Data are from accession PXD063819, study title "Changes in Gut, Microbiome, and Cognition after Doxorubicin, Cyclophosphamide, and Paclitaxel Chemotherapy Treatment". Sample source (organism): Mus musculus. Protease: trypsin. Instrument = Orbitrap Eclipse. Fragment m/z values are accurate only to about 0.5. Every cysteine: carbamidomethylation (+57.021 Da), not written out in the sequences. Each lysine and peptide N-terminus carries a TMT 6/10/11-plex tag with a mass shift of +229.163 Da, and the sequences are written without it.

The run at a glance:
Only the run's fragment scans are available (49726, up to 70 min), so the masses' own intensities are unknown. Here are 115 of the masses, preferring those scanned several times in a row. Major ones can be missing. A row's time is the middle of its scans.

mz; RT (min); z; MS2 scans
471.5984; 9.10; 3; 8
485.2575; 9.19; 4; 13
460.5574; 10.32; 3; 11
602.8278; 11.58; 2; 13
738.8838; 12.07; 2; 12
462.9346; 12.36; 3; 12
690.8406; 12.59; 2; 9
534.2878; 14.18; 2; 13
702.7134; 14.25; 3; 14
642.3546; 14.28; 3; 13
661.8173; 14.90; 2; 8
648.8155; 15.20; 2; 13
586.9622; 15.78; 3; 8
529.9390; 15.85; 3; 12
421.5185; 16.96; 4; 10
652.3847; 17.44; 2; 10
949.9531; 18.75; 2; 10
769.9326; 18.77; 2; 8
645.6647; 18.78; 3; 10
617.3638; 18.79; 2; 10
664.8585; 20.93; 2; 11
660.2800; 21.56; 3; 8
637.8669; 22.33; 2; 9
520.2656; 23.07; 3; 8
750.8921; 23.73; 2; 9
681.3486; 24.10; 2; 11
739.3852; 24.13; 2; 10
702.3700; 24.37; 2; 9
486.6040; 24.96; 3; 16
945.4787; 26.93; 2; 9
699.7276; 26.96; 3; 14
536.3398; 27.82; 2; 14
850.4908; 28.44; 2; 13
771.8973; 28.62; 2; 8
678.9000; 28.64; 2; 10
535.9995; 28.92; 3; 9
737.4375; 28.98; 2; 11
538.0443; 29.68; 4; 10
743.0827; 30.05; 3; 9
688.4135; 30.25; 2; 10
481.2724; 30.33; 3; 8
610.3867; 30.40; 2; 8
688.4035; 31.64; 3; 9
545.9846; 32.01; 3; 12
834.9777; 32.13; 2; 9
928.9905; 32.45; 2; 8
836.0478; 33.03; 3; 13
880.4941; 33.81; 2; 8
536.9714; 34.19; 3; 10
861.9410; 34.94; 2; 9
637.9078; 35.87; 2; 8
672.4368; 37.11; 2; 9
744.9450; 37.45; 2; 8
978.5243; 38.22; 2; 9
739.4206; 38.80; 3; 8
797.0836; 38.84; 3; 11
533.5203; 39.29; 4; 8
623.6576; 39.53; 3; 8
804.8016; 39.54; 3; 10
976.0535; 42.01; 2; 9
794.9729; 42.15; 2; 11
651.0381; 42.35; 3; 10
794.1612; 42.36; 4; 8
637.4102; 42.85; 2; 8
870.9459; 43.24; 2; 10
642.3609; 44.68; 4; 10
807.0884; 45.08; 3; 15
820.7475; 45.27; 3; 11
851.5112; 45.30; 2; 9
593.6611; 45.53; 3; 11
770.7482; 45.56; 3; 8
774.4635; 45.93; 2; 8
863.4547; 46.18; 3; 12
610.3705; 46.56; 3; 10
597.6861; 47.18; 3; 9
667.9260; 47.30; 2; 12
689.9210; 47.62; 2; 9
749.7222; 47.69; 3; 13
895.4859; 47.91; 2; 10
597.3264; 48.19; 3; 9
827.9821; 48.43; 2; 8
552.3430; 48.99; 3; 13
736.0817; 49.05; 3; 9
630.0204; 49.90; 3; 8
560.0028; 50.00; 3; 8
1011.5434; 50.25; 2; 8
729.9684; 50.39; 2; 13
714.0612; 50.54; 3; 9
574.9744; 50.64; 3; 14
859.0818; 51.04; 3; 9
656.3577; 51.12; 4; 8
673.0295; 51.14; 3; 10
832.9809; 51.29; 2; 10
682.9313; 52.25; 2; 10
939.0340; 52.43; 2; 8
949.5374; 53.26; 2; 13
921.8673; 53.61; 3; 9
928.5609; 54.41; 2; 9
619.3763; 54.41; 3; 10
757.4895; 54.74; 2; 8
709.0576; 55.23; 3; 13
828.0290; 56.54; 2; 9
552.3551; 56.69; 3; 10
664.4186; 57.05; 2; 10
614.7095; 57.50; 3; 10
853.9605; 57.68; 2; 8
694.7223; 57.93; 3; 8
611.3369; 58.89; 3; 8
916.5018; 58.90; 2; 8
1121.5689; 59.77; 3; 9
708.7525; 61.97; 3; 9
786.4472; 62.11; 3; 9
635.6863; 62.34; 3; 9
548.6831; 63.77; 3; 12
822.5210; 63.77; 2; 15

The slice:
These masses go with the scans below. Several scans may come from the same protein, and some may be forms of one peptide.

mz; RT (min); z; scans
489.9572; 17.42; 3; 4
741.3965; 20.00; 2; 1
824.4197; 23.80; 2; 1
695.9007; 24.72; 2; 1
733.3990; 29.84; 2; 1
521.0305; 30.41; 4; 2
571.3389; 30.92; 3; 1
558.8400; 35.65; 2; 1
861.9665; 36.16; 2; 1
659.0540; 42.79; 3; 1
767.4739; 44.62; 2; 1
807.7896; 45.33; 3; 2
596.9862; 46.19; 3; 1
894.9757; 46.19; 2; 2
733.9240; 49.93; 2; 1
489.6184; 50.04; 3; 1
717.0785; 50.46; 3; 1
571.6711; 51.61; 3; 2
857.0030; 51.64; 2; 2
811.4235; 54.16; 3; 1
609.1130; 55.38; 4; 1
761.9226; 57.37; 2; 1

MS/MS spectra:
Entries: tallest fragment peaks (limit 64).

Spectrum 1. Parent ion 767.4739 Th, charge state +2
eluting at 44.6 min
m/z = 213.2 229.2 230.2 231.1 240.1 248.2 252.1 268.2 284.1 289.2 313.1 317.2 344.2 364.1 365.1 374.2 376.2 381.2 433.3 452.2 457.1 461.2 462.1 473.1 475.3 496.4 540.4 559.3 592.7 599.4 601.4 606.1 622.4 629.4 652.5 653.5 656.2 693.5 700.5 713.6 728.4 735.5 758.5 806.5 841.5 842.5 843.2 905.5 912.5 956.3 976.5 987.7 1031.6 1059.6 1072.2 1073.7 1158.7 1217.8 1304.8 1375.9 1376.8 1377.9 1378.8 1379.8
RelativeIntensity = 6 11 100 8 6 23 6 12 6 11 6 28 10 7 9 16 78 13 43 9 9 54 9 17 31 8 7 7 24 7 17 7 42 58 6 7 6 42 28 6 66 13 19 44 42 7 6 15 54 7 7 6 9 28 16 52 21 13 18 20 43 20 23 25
Peak identities: 289.2 -> a1 | 317.2 -> b1 | 374.2 -> b2 | 376.2 -> y1 | 433.3 -> a3 | 461.2 -> b3 | 462.1 -> b3 isotope | 475.3 -> y2 | 540.4 -> b4-H2O | 601.4 -> a5 | 622.4 -> y3 | 629.4 -> b5 | 693.5 -> y4 | 700.5 -> a6 | 728.4 -> b6 | 758.5 -> prec-H2O++ | 806.5 -> y5 | 841.5 -> b7 | 842.5 -> b7 isotope | 905.5 -> y6 | 912.5 -> b8 | 1031.6 -> a9 | 1059.6 -> b9 | 1073.7 -> y8 | 1158.7 -> b10 | 1217.8 -> y10
Top hit: SGSPAVLAFVK - confident
Source protein: Nuclear pore membrane glycoprotein 210 (Nup210, Q9QY81)

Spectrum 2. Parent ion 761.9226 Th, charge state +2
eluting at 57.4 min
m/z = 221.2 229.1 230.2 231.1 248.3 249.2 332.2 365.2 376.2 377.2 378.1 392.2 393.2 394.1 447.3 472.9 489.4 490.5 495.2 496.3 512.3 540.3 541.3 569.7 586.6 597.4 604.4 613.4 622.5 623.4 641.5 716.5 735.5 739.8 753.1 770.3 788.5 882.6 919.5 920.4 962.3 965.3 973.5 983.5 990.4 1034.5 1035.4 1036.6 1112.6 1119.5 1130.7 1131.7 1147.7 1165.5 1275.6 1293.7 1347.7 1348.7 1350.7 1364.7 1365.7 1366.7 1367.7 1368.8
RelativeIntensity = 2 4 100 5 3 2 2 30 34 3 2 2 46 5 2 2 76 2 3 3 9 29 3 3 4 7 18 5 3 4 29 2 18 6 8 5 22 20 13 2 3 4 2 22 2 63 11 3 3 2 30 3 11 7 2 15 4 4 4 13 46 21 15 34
Peak identities: 365.2 -> a1 | 376.2 -> y1 | 377.2 -> y1 isotope | 393.2 -> b1 | 394.1 -> b1 isotope | 489.4 -> y2 | 490.5 -> y2 isotope | 512.3 -> a2 | 540.3 -> b2 | 541.3 -> b2 isotope | 604.4 -> y3 | 613.4 -> a3 | 623.4 -> b3-H2O | 641.5 -> b3 | 735.5 -> y4 | 753.1 -> prec-H2O++ | 770.3 -> b4-H2O | 788.5 -> b4 | 882.6 -> y5 | 919.5 -> b5 | 920.4 -> b5 isotope | 983.5 -> y6 | 1034.5 -> b6 | 1035.4 -> b6 isotope | 1112.6 -> y7-H2O | 1130.7 -> y7 | 1131.7 -> y7 isotope | 1147.7 -> b7
Top hit: YFTFMDLK - confident
Source protein: Nuclear pore membrane glycoprotein 210 (Nup210, Q9QY81)

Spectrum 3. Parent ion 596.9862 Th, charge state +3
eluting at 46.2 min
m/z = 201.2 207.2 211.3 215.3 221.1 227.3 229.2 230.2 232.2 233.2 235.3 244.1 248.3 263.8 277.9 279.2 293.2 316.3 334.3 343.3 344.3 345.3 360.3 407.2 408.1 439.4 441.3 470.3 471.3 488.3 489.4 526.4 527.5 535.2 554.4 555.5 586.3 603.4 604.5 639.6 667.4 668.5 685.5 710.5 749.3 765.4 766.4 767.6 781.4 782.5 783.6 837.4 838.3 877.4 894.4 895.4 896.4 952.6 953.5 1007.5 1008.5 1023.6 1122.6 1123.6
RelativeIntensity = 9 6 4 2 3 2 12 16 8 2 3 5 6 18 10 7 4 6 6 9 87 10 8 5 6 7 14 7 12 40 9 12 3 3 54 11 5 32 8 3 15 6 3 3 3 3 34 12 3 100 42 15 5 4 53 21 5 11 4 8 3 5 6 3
Peak identities: 232.2 -> y2 | 277.9 -> b3++ | 316.3 -> a1 | 343.3 -> y3-NH3 | 344.3 -> b1 | 360.3 -> y3 | 441.3 -> b2 | 470.3 -> y4-H2O | 471.3 -> y4-NH3 | 488.3 -> y4 | 489.4 -> y4 isotope | 526.4 -> a3 | 554.4 -> b3 | 555.5 -> b3 isotope | 586.3 -> y5-NH3 | 603.4 -> y5 | 604.5 -> y5 isotope | 667.4 -> b4 | 668.5 -> b4 isotope | 766.4 -> y6 | 782.5 -> b5 | 783.6 -> b5 isotope | 837.4 -> y7 | 838.3 -> y7 isotope | 894.4 -> y8 | 895.4 -> y8 isotope | 952.6 -> b7 | 953.5 -> b7 isotope | 1007.5 -> y9 | 1008.5 -> y9 isotope | 1023.6 -> b8 | 1122.6 -> y10 | 1123.6 -> y10 isotope
Top hit: NPLLDLGAYDQQGR - confident
Source protein: Nuclear pore membrane glycoprotein 210 (Nup210, Q9QY81)

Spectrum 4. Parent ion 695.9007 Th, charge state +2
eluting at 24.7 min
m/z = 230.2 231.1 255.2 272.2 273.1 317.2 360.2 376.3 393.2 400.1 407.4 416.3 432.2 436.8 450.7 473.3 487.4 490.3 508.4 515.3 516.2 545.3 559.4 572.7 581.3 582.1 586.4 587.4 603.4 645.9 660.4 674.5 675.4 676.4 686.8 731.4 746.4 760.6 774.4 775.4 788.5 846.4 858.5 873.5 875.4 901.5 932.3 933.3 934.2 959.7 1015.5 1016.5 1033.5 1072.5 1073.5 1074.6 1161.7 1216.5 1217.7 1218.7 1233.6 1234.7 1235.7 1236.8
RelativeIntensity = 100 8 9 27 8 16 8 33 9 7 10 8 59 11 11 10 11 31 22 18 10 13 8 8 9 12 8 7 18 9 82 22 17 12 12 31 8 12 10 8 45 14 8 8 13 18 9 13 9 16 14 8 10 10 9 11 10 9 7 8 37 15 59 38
Peak identities: 317.2 -> b1 | 376.3 -> y1 | 432.2 -> b2 | 473.3 -> y2-NH3 | 490.3 -> y2 | 545.3 -> b3 | 586.4 -> y3-NH3 | 603.4 -> y3 | 660.4 -> b4 | 686.8 -> prec-H2O++ | 731.4 -> y4 | 788.5 -> b5 | 846.4 -> y5 | 873.5 -> a6 | 901.5 -> b6 | 959.7 -> y6 | 1015.5 -> b7 | 1016.5 -> b7 isotope | 1074.6 -> y7
Top hit: SDIDQINK - confident
Source protein: Cyclin-dependent kinase 11B (Cdk11b, P24788)

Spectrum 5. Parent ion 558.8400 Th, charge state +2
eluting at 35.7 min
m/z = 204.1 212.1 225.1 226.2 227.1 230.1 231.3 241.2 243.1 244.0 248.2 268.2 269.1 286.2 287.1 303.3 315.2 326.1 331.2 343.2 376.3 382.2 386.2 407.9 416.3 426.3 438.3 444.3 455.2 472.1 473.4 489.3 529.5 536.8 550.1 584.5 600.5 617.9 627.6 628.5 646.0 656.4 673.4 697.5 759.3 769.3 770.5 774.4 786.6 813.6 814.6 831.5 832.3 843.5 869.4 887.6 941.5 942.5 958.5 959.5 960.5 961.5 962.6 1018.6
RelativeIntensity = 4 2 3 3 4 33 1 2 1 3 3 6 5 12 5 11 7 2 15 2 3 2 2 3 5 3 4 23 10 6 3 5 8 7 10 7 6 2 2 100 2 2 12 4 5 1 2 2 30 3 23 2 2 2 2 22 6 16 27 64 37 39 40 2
Peak identities: 286.2 -> y2-NH3 | 303.3 -> y2 or a1 | 331.2 -> b1 | 416.3 -> a2 | 426.3 -> b2-H2O | 444.3 -> b2 | 489.3 -> y3 | 529.5 -> a3 | 550.1 -> prec-H2O++ | 628.5 -> b4 | 656.4 -> y5-NH3 | 673.4 -> y5 | 786.6 -> y6 | 814.6 -> b5 | 942.5 -> b6
Top hit: TLLAWQR - confident
Source protein: Phospholipase B-like 1 (Plbd1, Q8VCI0)

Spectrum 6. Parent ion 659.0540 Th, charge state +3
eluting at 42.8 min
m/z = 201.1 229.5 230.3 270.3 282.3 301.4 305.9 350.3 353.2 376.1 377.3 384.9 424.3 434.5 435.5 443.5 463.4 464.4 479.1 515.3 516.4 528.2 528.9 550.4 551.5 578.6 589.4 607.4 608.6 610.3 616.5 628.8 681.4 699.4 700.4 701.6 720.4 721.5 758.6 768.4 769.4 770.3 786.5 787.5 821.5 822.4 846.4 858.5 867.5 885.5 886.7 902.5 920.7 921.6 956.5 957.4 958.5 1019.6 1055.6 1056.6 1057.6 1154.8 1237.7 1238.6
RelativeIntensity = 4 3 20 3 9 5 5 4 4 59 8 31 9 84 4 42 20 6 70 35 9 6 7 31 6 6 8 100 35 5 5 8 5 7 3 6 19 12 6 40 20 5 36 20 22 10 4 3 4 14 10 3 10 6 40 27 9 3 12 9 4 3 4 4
Peak identities: 301.4 -> b1 | 463.4 -> y2 | 464.4 -> y2 isotope | 479.1 -> b8++ | 515.3 -> b3 | 516.4 -> b3 isotope | 528.2 -> b9++ | 550.4 -> y3 | 551.5 -> y3 isotope | 589.4 -> y4-H2O | 607.4 -> y4 | 608.6 -> y4 isotope | 628.8 -> b11++ | 681.4 -> b5-H2O | 699.4 -> b5 | 700.4 -> b5 isotope | 720.4 -> y5 | 721.5 -> y5 isotope | 768.4 -> b6-H2O | 769.4 -> b6-H2O isotope | 786.5 -> b6 | 787.5 -> b6 isotope | 821.5 -> y6 | 822.4 -> y6 isotope | 867.5 -> b7-H2O | 885.5 -> b7 | 902.5 -> y7-H2O | 920.7 -> y7 | 921.6 -> y7 isotope | 956.5 -> b8 | 957.4 -> b8 isotope | 1019.6 -> y8 | 1055.6 -> b9 | 1056.6 -> b9 isotope | 1154.8 -> b10 | 1237.7 -> b11-H2O
Top hit: AVDPSSVAVVTLGSSK - confident
Source protein: Nuclear pore membrane glycoprotein 210 (Nup210, Q9QY81)

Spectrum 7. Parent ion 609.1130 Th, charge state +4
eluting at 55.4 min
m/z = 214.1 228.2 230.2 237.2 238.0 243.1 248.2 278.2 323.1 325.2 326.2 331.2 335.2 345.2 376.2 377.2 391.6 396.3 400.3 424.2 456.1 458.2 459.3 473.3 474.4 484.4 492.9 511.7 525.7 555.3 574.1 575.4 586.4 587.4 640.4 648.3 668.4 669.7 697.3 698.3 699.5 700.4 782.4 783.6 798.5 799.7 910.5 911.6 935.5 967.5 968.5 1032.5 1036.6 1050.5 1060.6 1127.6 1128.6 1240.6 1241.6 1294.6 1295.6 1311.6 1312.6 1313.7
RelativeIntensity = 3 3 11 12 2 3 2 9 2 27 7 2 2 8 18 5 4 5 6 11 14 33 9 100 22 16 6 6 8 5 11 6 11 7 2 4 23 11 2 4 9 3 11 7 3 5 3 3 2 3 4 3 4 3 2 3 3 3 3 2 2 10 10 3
Peak identities: 237.2 -> y2++ | 278.2 -> b3++ | 345.2 -> b1 | 376.2 -> y1 | 377.2 -> y1 isotope | 458.2 -> b2 | 459.3 -> b2 isotope | 473.3 -> y2 | 474.4 -> y2 isotope | 484.4 -> b7++ | 555.3 -> b3 | 586.4 -> y3 | 640.4 -> a4 | 668.4 -> b4 | 699.5 -> y4 | 700.4 -> y4 isotope | 782.4 -> b5 | 798.5 -> y5 | 910.5 -> b6 | 967.5 -> b7 | 1127.6 -> b8 | 1240.6 -> b9 | 1311.6 -> b10
Top hit: DIPLNQGCLAPVQVIIPK - confident
Source protein: 5-oxoprolinase (Oplah, Q8K010)

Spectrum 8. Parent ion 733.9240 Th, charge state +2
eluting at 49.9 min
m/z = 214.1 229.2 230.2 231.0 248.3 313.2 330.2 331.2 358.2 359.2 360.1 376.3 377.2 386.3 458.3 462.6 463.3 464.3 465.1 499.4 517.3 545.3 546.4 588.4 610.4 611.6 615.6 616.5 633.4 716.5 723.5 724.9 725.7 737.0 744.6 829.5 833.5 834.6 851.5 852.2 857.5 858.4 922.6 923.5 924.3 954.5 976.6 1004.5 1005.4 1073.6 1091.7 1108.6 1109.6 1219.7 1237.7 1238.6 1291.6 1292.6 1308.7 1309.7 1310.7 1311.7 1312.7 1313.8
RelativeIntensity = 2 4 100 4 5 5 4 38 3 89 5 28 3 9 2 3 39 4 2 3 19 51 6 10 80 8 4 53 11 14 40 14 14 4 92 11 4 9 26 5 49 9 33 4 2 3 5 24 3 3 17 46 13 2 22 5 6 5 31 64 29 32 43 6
Peak identities: 331.2 -> a1 | 358.2 -> y1-H2O | 359.2 -> b1 | 360.1 -> b1 isotope | 376.3 -> y1 | 377.2 -> y1 isotope | 463.3 -> y2 | 464.3 -> y2 isotope | 517.3 -> a2 | 545.3 -> b2 | 546.4 -> b2 isotope | 588.4 -> a3 | 610.4 -> y3 | 611.6 -> y3 isotope | 616.5 -> b3 | 716.5 -> a4 | 723.5 -> y4 | 724.9 -> prec-H2O++ | 725.7 -> prec-NH3++ | 829.5 -> a5 | 833.5 -> y5-H2O | 834.6 -> y5-NH3 | 851.5 -> y5 | 857.5 -> b5 | 858.4 -> b5 isotope | 922.6 -> y6 | 923.5 -> y6 isotope | 976.6 -> a6 | 1004.5 -> b6 | 1005.4 -> b6 isotope | 1073.6 -> b7-H2O | 1091.7 -> b7 or y7-NH3 | 1108.6 -> y7 | 1109.6 -> y7 isotope
Top hit: EWAQIFSK - confident
Source protein: Phospholipase B-like 1 (Plbd1, Q8VCI0)

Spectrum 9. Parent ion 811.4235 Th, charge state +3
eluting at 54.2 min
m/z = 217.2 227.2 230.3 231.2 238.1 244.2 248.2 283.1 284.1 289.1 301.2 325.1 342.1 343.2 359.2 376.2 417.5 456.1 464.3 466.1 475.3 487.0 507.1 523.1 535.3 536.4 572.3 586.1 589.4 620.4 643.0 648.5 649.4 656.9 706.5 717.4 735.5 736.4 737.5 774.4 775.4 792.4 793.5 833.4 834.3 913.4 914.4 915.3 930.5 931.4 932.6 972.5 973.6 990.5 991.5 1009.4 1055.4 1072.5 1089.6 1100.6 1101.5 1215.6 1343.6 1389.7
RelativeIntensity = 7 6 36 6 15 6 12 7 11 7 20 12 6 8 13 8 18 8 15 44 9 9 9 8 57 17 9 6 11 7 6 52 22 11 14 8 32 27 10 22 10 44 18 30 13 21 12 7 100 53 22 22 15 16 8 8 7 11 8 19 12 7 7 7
Peak identities: 238.1 -> y3++ | 289.1 -> y2 | 301.2 -> b1 | 417.5 -> y6++ | 464.3 -> b2 | 466.1 -> y7++ | 475.3 -> y3 | 535.3 -> b3 | 536.4 -> b3 isotope | 572.3 -> y4-NH3 | 589.4 -> y4 | 620.4 -> a4 | 648.5 -> b4 | 649.4 -> b4 isotope | 717.4 -> b5-H2O | 735.5 -> b5 | 736.4 -> y5 | 737.5 -> y5 isotope | 774.4 -> b6-H2O | 775.4 -> b6-H2O isotope | 792.4 -> b6 | 793.5 -> b6 isotope | 833.4 -> y6 | 834.3 -> y6 isotope | 913.4 -> y7-NH3 or b16-H2O++ | 930.5 -> y7 | 931.4 -> y7 isotope | 972.5 -> b8-H2O | 973.6 -> b8-H2O isotope | 990.5 -> b8 | 991.5 -> b8 isotope | 1072.5 -> b18++ | 1089.6 -> b9 | 1100.6 -> y9 | 1101.5 -> y9 isotope | 1215.6 -> y10 | 1343.6 -> y11 | 1389.7 -> b12
Top hit: AYAISGPTVQDGLPPFNWNR - confident
Source protein: Phospholipase B-like 1 (Plbd1, Q8VCI0)

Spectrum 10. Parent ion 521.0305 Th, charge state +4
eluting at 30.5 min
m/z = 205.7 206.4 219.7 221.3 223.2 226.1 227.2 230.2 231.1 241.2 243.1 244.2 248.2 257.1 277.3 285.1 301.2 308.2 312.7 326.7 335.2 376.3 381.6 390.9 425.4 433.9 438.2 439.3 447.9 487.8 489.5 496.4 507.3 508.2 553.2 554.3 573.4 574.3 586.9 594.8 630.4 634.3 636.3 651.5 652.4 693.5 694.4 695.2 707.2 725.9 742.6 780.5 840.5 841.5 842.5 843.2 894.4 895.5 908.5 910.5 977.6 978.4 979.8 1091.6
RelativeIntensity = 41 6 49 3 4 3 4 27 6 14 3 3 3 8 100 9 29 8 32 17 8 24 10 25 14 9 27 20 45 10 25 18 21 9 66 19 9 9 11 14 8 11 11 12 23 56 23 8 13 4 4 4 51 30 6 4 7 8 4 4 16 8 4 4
Peak identities: 219.7 -> b2++ | 277.3 -> b3++ | 301.2 -> b1 | 326.7 -> b4++ | 376.3 -> y1 | 438.2 -> b2 | 447.9 -> b6++ | 496.4 -> b7++ | 507.3 -> y2 | 508.2 -> y2 isotope | 553.2 -> b3 or b8++ | 634.3 -> b4-H2O | 636.3 -> y3 | 651.5 -> y9++ | 652.4 -> b4 | 693.5 -> y4 | 694.4 -> y4 isotope | 780.5 -> b5 | 840.5 -> y5 | 841.5 -> y5 isotope | 894.4 -> b6 | 977.6 -> y6 | 978.4 -> y6 isotope
Top hit: AHDVQNPLHFGEMK - confident
Source protein: Nuclear pore membrane glycoprotein 210 (Nup210, Q9QY81)

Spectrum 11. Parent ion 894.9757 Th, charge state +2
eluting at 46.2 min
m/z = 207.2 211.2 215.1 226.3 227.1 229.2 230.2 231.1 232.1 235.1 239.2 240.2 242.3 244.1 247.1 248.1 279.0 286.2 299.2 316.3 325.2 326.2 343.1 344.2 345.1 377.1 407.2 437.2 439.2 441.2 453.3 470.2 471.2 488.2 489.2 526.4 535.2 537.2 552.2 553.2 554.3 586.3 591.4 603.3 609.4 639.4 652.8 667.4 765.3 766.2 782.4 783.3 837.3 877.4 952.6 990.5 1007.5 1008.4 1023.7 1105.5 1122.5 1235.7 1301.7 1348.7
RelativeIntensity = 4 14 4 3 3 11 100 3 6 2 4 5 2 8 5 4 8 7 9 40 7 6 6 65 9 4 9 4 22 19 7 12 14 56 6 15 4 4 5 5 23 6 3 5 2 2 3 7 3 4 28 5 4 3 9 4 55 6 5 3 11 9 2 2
Same neutral mass as scan 3, in a different charge state and at about the same time. The peaks in common include that scan's b8, y2, y4, y5, y6, y7, y9 and y10.
Peak identities: 215.1 -> y2-NH3 | 232.1 -> y2 | 316.3 -> a1 | 343.1 -> y3-NH3 | 344.2 -> b1 | 441.2 -> b2 | 470.2 -> y4-H2O | 471.2 -> y4-NH3 | 488.2 -> y4 | 489.2 -> y4 isotope | 526.4 -> a3 | 537.2 -> b3-NH3 | 554.3 -> b3 | 586.3 -> y5-NH3 | 603.3 -> y5 | 639.4 -> a4 | 667.4 -> b4 | 765.3 -> b5-NH3 | 766.2 -> y6 | 782.4 -> b5 | 783.3 -> b5 isotope | 837.3 -> y7 | 952.6 -> b7 | 990.5 -> y9-NH3 | 1007.5 -> y9 | 1008.4 -> y9 isotope | 1023.7 -> b8 | 1105.5 -> y10-NH3 | 1122.5 -> y10 | 1235.7 -> y11 | 1301.7 -> b10 | 1348.7 -> y12
Top hit: NPLLDLGAYDQQGR - confident
Source protein: Nuclear pore membrane glycoprotein 210 (Nup210, Q9QY81)

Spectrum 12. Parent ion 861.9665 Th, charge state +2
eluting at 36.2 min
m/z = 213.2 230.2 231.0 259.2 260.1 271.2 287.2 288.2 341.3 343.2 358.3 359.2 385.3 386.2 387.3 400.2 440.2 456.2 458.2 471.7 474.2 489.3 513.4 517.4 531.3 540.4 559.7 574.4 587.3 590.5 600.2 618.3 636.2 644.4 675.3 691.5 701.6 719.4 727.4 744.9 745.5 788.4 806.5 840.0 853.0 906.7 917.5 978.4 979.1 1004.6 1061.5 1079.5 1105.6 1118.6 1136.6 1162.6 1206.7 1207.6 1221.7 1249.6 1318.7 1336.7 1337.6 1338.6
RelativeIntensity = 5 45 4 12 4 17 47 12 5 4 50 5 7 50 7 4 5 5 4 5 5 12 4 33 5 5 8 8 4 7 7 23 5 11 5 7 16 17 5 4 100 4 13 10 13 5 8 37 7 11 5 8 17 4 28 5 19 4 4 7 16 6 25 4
Peak identities: 259.2 -> a1 | 271.2 -> y2-NH3 | 287.2 -> b1 | 288.2 -> y2 | 358.3 -> a2 | 386.2 -> b2 | 387.3 -> y3 | 456.2 -> y4-H2O | 474.2 -> y4 | 489.3 -> a3 | 517.4 -> b3 | 587.3 -> y5 | 618.3 -> b4 | 644.4 -> y6 | 691.5 -> a5 | 719.4 -> b5 | 727.4 -> y7-H2O | 745.5 -> y7 | 788.4 -> b6-H2O | 806.5 -> b6 | 853.0 -> prec-H2O++ | 917.5 -> y9 | 978.4 -> b8 | 1004.6 -> y10 | 1061.5 -> b9-H2O | 1079.5 -> b9 | 1105.6 -> y11 | 1118.6 -> b10-H2O | 1136.6 -> b10 | 1206.7 -> y12 | 1207.6 -> y12 isotope | 1221.7 -> a11 | 1249.6 -> b11 | 1318.7 -> b12-H2O | 1336.7 -> b12 | 1337.6 -> y13 | 1338.6 -> y13 isotope
Top hit: GVMTTSGDTGLSVIR - confident
Source protein: Nuclear pore membrane glycoprotein 210 (Nup210, Q9QY81)

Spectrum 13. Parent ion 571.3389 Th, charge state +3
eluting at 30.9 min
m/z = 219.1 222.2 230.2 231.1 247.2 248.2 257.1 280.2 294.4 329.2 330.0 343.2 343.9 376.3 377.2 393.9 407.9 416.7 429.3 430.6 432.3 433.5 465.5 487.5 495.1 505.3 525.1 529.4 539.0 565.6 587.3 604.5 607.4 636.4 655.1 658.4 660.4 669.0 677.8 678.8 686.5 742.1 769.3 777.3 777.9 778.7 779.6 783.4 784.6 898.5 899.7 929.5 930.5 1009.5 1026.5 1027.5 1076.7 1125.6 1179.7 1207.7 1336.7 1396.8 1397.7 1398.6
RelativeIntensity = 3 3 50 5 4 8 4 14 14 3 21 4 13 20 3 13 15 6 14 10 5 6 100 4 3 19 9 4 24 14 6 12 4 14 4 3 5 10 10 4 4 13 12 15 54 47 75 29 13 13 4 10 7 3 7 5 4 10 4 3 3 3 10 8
Peak identities: 294.4 -> b1++ | 343.9 -> b2++ | 376.3 -> y1 | 377.2 -> y1 isotope | 407.9 -> b3++ | 465.5 -> b4++ | 505.3 -> y2 | 539.0 -> b5++ | 565.6 -> prec-H2O+++ | 587.3 -> b1 | 604.5 -> b6++ | 636.4 -> y3 | 658.4 -> a2 | 669.0 -> b7++ | 686.5 -> b2 | 783.4 -> y4 | 784.6 -> y4 isotope | 898.5 -> y5 | 929.5 -> b4 | 930.5 -> b4 isotope | 1009.5 -> y6-NH3 | 1026.5 -> y6 | 1027.5 -> y6 isotope | 1076.7 -> b5 | 1125.6 -> y7 | 1207.7 -> b6 | 1336.7 -> b7
Top hit: KVQDFMEK - confident
Source protein: Phospholipase B-like 1 (Plbd1, Q8VCI0)

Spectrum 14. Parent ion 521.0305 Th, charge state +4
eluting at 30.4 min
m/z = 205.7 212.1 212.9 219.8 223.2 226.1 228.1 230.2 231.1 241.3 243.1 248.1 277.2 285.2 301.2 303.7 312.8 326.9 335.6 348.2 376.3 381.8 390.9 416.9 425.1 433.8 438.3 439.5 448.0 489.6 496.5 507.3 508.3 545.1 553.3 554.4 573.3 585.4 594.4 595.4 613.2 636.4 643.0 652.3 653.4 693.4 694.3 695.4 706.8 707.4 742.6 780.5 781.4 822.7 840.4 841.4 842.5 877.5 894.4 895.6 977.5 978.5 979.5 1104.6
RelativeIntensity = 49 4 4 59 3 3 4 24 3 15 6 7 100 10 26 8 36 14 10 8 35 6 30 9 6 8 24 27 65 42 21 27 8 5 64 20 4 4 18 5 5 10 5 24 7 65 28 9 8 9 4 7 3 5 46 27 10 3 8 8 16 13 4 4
The same precursor as scan 10 and at about the same time. Shared peaks include that scan's b6++, b7++, y1, y2, y3, y4, y5 and y6.
Peak identities: 219.8 -> b2++ | 277.2 -> b3++ | 301.2 -> b1 | 326.9 -> b4++ | 376.3 -> y1 | 390.9 -> b5++ | 438.3 -> b2 | 448.0 -> b6++ | 489.6 -> y6++ | 496.5 -> b7++ | 507.3 -> y2 | 508.3 -> y2 isotope | 553.3 -> b3 | 554.4 -> b3 isotope | 585.4 -> y8-H2O++ | 594.4 -> y8++ | 636.4 -> y3 | 652.3 -> b4 | 653.4 -> b4 isotope | 693.4 -> y4 | 694.3 -> y4 isotope | 780.5 -> b5 | 781.4 -> b5 isotope | 840.4 -> y5 | 841.4 -> y5 isotope | 877.5 -> b6-NH3 | 894.4 -> b6 | 977.5 -> y6 | 1104.6 -> b8
Top hit: AHDVQNPLHFGEMK - confident
Source protein: Nuclear pore membrane glycoprotein 210 (Nup210, Q9QY81)

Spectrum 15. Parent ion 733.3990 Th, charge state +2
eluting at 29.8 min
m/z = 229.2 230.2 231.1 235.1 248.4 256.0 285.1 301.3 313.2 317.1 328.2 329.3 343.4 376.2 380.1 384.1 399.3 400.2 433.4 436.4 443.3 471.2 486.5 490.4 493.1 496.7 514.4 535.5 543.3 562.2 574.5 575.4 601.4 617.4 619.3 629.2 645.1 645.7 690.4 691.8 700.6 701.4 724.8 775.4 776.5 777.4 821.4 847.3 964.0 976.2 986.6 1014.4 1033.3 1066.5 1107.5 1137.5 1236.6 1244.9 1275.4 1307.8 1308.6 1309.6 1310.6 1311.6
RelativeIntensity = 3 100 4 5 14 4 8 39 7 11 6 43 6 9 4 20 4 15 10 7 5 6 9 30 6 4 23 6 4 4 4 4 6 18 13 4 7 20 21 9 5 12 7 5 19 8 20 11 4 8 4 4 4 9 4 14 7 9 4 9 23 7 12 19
Peak identities: 301.3 -> a1 | 329.3 -> b1 | 376.2 -> y1 | 400.2 -> b2 | 433.4 -> y2 | 490.4 -> y3 | 514.4 -> b3 | 601.4 -> y4-H2O | 617.4 -> a4 | 619.3 -> y4 | 690.4 -> y5 | 776.5 -> b5 | 777.4 -> b5 isotope | 821.4 -> y6 | 847.3 -> b6 | 976.2 -> b7 | 1066.5 -> y8 | 1137.5 -> y9
Top hit: VANMMAEGGK - confident
Source protein: Phospholipase B-like 1 (Plbd1, Q8VCI0)

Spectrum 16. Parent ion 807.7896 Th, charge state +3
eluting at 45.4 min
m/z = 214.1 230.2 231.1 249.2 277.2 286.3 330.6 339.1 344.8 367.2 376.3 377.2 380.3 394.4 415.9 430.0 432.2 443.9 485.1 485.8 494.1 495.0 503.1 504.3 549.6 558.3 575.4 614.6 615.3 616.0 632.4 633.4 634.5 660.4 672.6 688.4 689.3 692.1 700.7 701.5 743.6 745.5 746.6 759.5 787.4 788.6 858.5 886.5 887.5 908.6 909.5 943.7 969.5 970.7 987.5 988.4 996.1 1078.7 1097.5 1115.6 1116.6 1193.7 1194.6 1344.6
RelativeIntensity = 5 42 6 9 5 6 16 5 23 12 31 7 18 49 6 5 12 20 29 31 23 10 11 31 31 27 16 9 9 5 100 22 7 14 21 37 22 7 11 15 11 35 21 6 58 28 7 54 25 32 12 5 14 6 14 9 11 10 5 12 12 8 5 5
Peak identities: 344.8 -> b4++ | 367.2 -> b1 | 376.3 -> y1 | 377.2 -> y1 isotope | 394.4 -> b5++ | 443.9 -> b6++ | 494.1 -> b7++ | 504.3 -> y2 | 558.3 -> y3-NH3 or b8++ | 575.4 -> y3 | 615.3 -> b9++ or y4-NH3 | 632.4 -> y4 | 633.4 -> y4 isotope | 672.6 -> b10++ | 688.4 -> b4 | 692.1 -> b11-H2O++ | 700.7 -> b11++ | 745.5 -> y5 | 746.6 -> y5 isotope | 787.4 -> b5 | 788.6 -> b5 isotope | 886.5 -> b6 | 887.5 -> b6 isotope | 908.6 -> y6 | 909.5 -> y6 isotope | 969.5 -> b7-H2O | 970.7 -> b7-H2O isotope | 987.5 -> b7 | 988.4 -> b7 isotope | 1078.7 -> y8 | 1097.5 -> b8-H2O | 1115.6 -> b8 | 1193.7 -> y9 | 1194.6 -> y9 isotope
Top hit: HTGYVVTQLDGLYLGAQK - confident
Source protein: Phospholipase B-like 1 (Plbd1, Q8VCI0)

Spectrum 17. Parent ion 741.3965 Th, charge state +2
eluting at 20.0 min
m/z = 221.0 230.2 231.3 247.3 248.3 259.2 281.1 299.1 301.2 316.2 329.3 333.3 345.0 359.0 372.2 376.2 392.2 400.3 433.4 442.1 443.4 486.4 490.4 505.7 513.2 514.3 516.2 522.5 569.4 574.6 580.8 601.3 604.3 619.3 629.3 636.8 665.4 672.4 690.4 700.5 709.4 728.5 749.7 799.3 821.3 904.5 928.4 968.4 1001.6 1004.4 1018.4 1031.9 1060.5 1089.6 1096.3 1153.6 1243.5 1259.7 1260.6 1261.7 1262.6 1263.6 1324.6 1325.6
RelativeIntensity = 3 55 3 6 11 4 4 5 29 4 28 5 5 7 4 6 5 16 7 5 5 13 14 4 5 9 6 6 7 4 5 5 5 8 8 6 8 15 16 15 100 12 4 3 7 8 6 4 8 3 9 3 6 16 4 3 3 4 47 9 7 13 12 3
Against scan 15, the neutral mass is about 15.99 Da heavier. The peaks in common include scan 15's b1, b2, b3, y1, y2, y3, y4 and y5. Shifted by that mass: that scan's y9 to 1153.6.
Peak identities: 301.2 -> a1 | 329.3 -> b1 | 376.2 -> y1 | 400.3 -> b2 | 433.4 -> y2 | 486.4 -> a3 | 490.4 -> y3 | 514.3 -> b3 | 601.3 -> y4-H2O | 619.3 -> y4 | 672.4 -> y5-H2O | 690.4 -> y5 | 968.4 -> y7 | 1089.6 -> b9-NH3 | 1153.6 -> y9
Top hit: VANM(ox)MAEGGK - fairly confident; or VANMM(ox)AEGGK - doubtful
Source protein: Phospholipase B-like 1 (Plbd1, Q8VCI0)

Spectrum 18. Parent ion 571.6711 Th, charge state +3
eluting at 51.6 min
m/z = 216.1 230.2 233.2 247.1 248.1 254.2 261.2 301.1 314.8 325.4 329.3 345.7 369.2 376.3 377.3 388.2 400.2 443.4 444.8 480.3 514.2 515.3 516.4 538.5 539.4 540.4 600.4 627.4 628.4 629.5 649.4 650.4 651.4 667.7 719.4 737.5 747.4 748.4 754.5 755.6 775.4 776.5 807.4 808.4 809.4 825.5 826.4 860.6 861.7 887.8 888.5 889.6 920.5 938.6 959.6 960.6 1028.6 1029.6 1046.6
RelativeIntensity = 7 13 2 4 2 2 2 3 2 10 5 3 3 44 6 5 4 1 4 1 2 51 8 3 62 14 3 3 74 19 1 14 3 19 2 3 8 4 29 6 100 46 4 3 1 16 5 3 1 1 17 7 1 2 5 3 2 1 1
Peak identities: 325.4 -> y3-H2O++ | 329.3 -> b1 | 376.3 -> y1 | 377.3 -> y1 isotope | 388.2 -> b5++ | 400.2 -> b2 | 444.8 -> b6++ | 515.3 -> b3 | 516.4 -> b3 isotope | 539.4 -> y2 | 540.4 -> y2 isotope | 628.4 -> b4 | 629.5 -> b4 isotope | 650.4 -> y3-NH3 | 651.4 -> y3-NH3 isotope | 737.5 -> y4-NH3 | 754.5 -> y4 | 755.6 -> y4 isotope | 775.4 -> b5 | 776.5 -> b5 isotope | 807.4 -> y5-H2O | 825.5 -> y5 | 826.4 -> y5 isotope | 888.5 -> b6 | 889.6 -> b6 isotope | 959.6 -> b7 | 960.6 -> b7 isotope | 1046.6 -> b8
Top hit: VADIFLASQYK - confident
Source protein: Phospholipase B-like 1 (Plbd1, Q8VCI0)

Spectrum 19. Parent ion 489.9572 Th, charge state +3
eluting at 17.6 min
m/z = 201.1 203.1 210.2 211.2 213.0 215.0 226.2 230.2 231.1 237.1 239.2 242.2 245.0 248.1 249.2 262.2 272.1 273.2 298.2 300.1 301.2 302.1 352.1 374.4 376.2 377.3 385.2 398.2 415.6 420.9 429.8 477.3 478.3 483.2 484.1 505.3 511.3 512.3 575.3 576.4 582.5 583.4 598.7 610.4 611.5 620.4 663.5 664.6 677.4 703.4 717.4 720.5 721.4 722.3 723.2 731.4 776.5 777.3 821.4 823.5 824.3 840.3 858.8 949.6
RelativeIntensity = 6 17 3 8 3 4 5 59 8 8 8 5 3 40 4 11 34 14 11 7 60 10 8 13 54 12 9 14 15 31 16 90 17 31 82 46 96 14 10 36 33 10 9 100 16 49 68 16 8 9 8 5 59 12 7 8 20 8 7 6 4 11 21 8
Peak identities: 301.2 -> b1 | 374.4 -> b5++ | 376.2 -> y1 | 377.3 -> y1 isotope | 398.2 -> b2 | 429.8 -> y5++ | 484.1 -> prec-H2O+++ | 505.3 -> y2 | 511.3 -> b3 | 512.3 -> b3 isotope | 575.3 -> y8-H2O++ | 610.4 -> b4 | 611.5 -> b4 isotope | 620.4 -> y3 | 703.4 -> y4-H2O | 721.4 -> y4 | 722.3 -> y4 isotope
Top hit: APIVHTDEK - confident
Source protein: Nuclear pore membrane glycoprotein 210 (Nup210, Q9QY81)

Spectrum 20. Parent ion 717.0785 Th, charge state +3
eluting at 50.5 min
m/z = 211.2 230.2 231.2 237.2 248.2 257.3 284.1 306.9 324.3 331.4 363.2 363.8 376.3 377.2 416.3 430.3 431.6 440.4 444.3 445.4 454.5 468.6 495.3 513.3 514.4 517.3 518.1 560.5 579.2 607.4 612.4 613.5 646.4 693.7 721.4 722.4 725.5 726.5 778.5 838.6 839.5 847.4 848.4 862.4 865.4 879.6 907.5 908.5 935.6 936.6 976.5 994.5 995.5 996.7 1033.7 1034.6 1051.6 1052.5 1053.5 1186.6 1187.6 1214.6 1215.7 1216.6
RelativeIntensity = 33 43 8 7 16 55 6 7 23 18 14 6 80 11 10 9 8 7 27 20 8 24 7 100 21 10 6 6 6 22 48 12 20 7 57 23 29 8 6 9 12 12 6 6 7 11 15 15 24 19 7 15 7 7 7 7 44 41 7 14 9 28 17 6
Peak identities: 257.3 -> y2++ | 306.9 -> y3++ | 331.4 -> b1 | 363.2 -> y4++ | 376.3 -> y1 | 377.2 -> y1 isotope | 416.3 -> a2 | 444.3 -> b2 | 468.6 -> y6++ | 495.3 -> y2-H2O | 513.3 -> y2 | 514.4 -> y2 isotope | 517.3 -> b7-H2O++ | 607.4 -> b3 | 612.4 -> y3 | 613.5 -> y3 isotope | 721.4 -> b4 | 722.4 -> b4 isotope | 725.5 -> y4 | 726.5 -> y4 isotope | 838.6 -> y5 | 907.5 -> b5 | 935.6 -> y6 | 976.5 -> b6-H2O | 994.5 -> b6 | 995.5 -> b6 isotope | 1034.6 -> b7-NH3 | 1051.6 -> b7 | 1214.6 -> b8 | 1215.7 -> b8 isotope
Top hit: TIYNWSGYPLLVHK - confident
Source protein: Phospholipase B-like 1 (Plbd1, Q8VCI0)

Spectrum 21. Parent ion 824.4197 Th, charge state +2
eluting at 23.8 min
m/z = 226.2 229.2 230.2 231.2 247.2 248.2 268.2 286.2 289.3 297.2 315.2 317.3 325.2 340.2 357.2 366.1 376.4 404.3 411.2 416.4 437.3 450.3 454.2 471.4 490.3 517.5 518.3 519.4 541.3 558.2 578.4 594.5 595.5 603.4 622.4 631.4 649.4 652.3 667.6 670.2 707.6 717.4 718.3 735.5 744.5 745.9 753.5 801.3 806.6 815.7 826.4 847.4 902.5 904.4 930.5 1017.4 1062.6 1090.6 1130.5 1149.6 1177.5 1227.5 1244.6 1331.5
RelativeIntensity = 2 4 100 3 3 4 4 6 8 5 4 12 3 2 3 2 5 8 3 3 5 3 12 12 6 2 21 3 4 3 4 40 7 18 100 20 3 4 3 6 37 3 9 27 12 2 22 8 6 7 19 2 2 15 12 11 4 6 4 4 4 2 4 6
Peak identities: 286.2 -> y2-NH3 | 289.3 -> a1 | 317.3 -> b1 | 357.2 -> y3-NH3 | 376.4 -> a2 | 404.3 -> b2 | 454.2 -> y4-NH3 | 471.4 -> y4 | 490.3 -> a3 | 518.3 -> b3 | 519.4 -> b3 isotope | 541.3 -> y5-NH3 | 558.2 -> y5 | 603.4 -> a4 | 631.4 -> b4 | 718.3 -> y6 | 744.5 -> b5 | 847.4 -> y7 | 904.4 -> y8 | 930.5 -> b7 | 1017.4 -> y9 | 1062.6 -> a8 | 1090.6 -> b8 | 1130.5 -> y10 | 1149.6 -> a9 | 1177.5 -> b9 | 1227.5 -> y11-NH3 | 1244.6 -> y11
Top hit: SSNLLGECSPAQR - confident
Source protein: Nuclear pore membrane glycoprotein 210 (Nup210, Q9QY81)

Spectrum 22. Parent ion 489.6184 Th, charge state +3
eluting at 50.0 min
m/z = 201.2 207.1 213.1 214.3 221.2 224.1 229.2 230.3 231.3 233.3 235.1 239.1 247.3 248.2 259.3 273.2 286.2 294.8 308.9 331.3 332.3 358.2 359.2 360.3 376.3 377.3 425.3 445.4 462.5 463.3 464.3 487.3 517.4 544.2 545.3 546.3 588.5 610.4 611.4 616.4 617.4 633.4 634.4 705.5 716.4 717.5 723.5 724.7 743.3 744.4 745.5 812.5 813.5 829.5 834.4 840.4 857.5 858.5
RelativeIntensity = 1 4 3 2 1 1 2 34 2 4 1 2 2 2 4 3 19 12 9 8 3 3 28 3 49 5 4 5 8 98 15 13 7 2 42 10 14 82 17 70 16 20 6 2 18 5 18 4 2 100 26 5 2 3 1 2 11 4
Same neutral mass as scan 8, in a different charge state and at about the same time. The peaks in common include scan 8's b1, b2, b3, b5, y1, y2, y3 and y4.
Peak identities: 308.9 -> b3++ | 331.3 -> a1 | 359.2 -> b1 | 360.3 -> b1 isotope | 376.3 -> y1 | 377.3 -> y1 isotope | 445.4 -> y2-H2O | 463.3 -> y2 | 464.3 -> y2 isotope | 517.4 -> a2 | 545.3 -> b2 | 610.4 -> y3 | 611.4 -> y3 isotope | 616.4 -> b3 | 617.4 -> b3 isotope | 723.5 -> y4 | 724.7 -> y4 isotope | 744.4 -> b4 | 745.5 -> b4 isotope | 857.5 -> b5 | 858.5 -> b5 isotope
Top hit: EWAQIFSK - confident
Source protein: Phospholipase B-like 1 (Plbd1, Q8VCI0)

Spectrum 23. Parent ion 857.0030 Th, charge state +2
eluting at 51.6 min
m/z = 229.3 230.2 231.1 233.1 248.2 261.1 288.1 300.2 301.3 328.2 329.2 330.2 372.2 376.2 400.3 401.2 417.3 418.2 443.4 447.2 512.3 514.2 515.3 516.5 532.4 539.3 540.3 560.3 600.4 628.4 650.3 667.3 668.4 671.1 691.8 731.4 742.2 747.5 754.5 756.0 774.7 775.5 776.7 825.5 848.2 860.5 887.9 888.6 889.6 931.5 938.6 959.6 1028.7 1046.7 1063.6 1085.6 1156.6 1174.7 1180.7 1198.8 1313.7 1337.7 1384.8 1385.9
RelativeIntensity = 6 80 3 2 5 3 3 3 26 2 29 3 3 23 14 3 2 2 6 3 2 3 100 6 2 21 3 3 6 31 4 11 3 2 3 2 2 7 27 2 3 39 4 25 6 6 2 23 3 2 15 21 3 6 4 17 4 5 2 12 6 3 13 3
Same neutral mass as scan 18, at another charge and at about the same time. Shared peaks include scan 18's b5, b6, b7, b8, y1, y2, y4 and y5.
Peak identities: 301.3 -> a1 | 329.2 -> b1 | 372.2 -> a2 | 376.2 -> y1 | 400.3 -> b2 | 401.2 -> b2 isotope | 515.3 -> b3 | 516.5 -> b3 isotope | 539.3 -> y2 | 540.3 -> y2 isotope | 600.4 -> a4 | 628.4 -> b4 | 650.3 -> y3-NH3 | 667.3 -> y3 | 668.4 -> y3 isotope | 747.5 -> a5 | 754.5 -> y4 | 775.5 -> b5 | 825.5 -> y5 | 848.2 -> prec-H2O++ | 860.5 -> a6 | 888.6 -> b6 | 889.6 -> b6 isotope | 938.6 -> y6 | 959.6 -> b7 | 1028.7 -> b8-H2O | 1046.7 -> b8 | 1085.6 -> y7 | 1156.6 -> b9-H2O | 1174.7 -> b9 | 1180.7 -> y8-H2O | 1198.8 -> y8 | 1313.7 -> y9 | 1337.7 -> b10 | 1384.8 -> y10 | 1385.9 -> y10 isotope
Top hit: VADIFLASQYK - confident
Source protein: Phospholipase B-like 1 (Plbd1, Q8VCI0)

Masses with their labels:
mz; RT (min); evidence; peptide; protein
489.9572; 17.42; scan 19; APIVHTDEK; Nup210
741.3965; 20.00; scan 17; VANM(ox)MAEGGK (site uncertain); Plbd1
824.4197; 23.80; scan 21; SSNLLGECSPAQR; Nup210
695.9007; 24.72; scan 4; SDIDQINK; Cdk11b
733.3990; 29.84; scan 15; VANMMAEGGK; Plbd1
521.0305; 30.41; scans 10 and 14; AHDVQNPLHFGEMK; Nup210
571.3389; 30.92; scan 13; KVQDFMEK; Plbd1
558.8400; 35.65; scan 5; TLLAWQR; Plbd1
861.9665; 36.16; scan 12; GVMTTSGDTGLSVIR; Nup210
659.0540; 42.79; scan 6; AVDPSSVAVVTLGSSK; Nup210
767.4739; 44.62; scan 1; SGSPAVLAFVK; Nup210
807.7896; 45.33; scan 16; HTGYVVTQLDGLYLGAQK; Plbd1
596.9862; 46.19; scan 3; NPLLDLGAYDQQGR; Nup210
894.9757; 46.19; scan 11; NPLLDLGAYDQQGR; Nup210
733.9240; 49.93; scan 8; EWAQIFSK; Plbd1
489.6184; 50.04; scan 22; EWAQIFSK; Plbd1
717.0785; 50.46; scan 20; TIYNWSGYPLLVHK; Plbd1
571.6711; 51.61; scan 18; VADIFLASQYK; Plbd1
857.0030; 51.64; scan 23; VADIFLASQYK; Plbd1
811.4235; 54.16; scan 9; AYAISGPTVQDGLPPFNWNR; Plbd1
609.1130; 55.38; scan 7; DIPLNQGCLAPVQVIIPK; Oplah
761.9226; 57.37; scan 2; YFTFMDLK; Nup210

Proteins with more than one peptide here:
- Scans 1, 2, 3, 6, 10, 11, 12, 14, 19 and 21: 8 peptides of Nuclear pore membrane glycoprotein 210 (Nup210, Q9QY81). These scans cover residues 501-529, 645-660, 784-797, 1013-1020, 1329-1337, 1585-1597 and 1725-1735 of its 1886 residues.
- Scans 5, 8, 9, 13, 15, 16, 17, 18, 20, 22 and 23: 8 peptides of Phospholipase B-like 1 (Plbd1, Q8VCI0). These scans cover residues 135-142, 162-179, 320-326, 329-346, 409-422 and 495-525 of its 550 residues.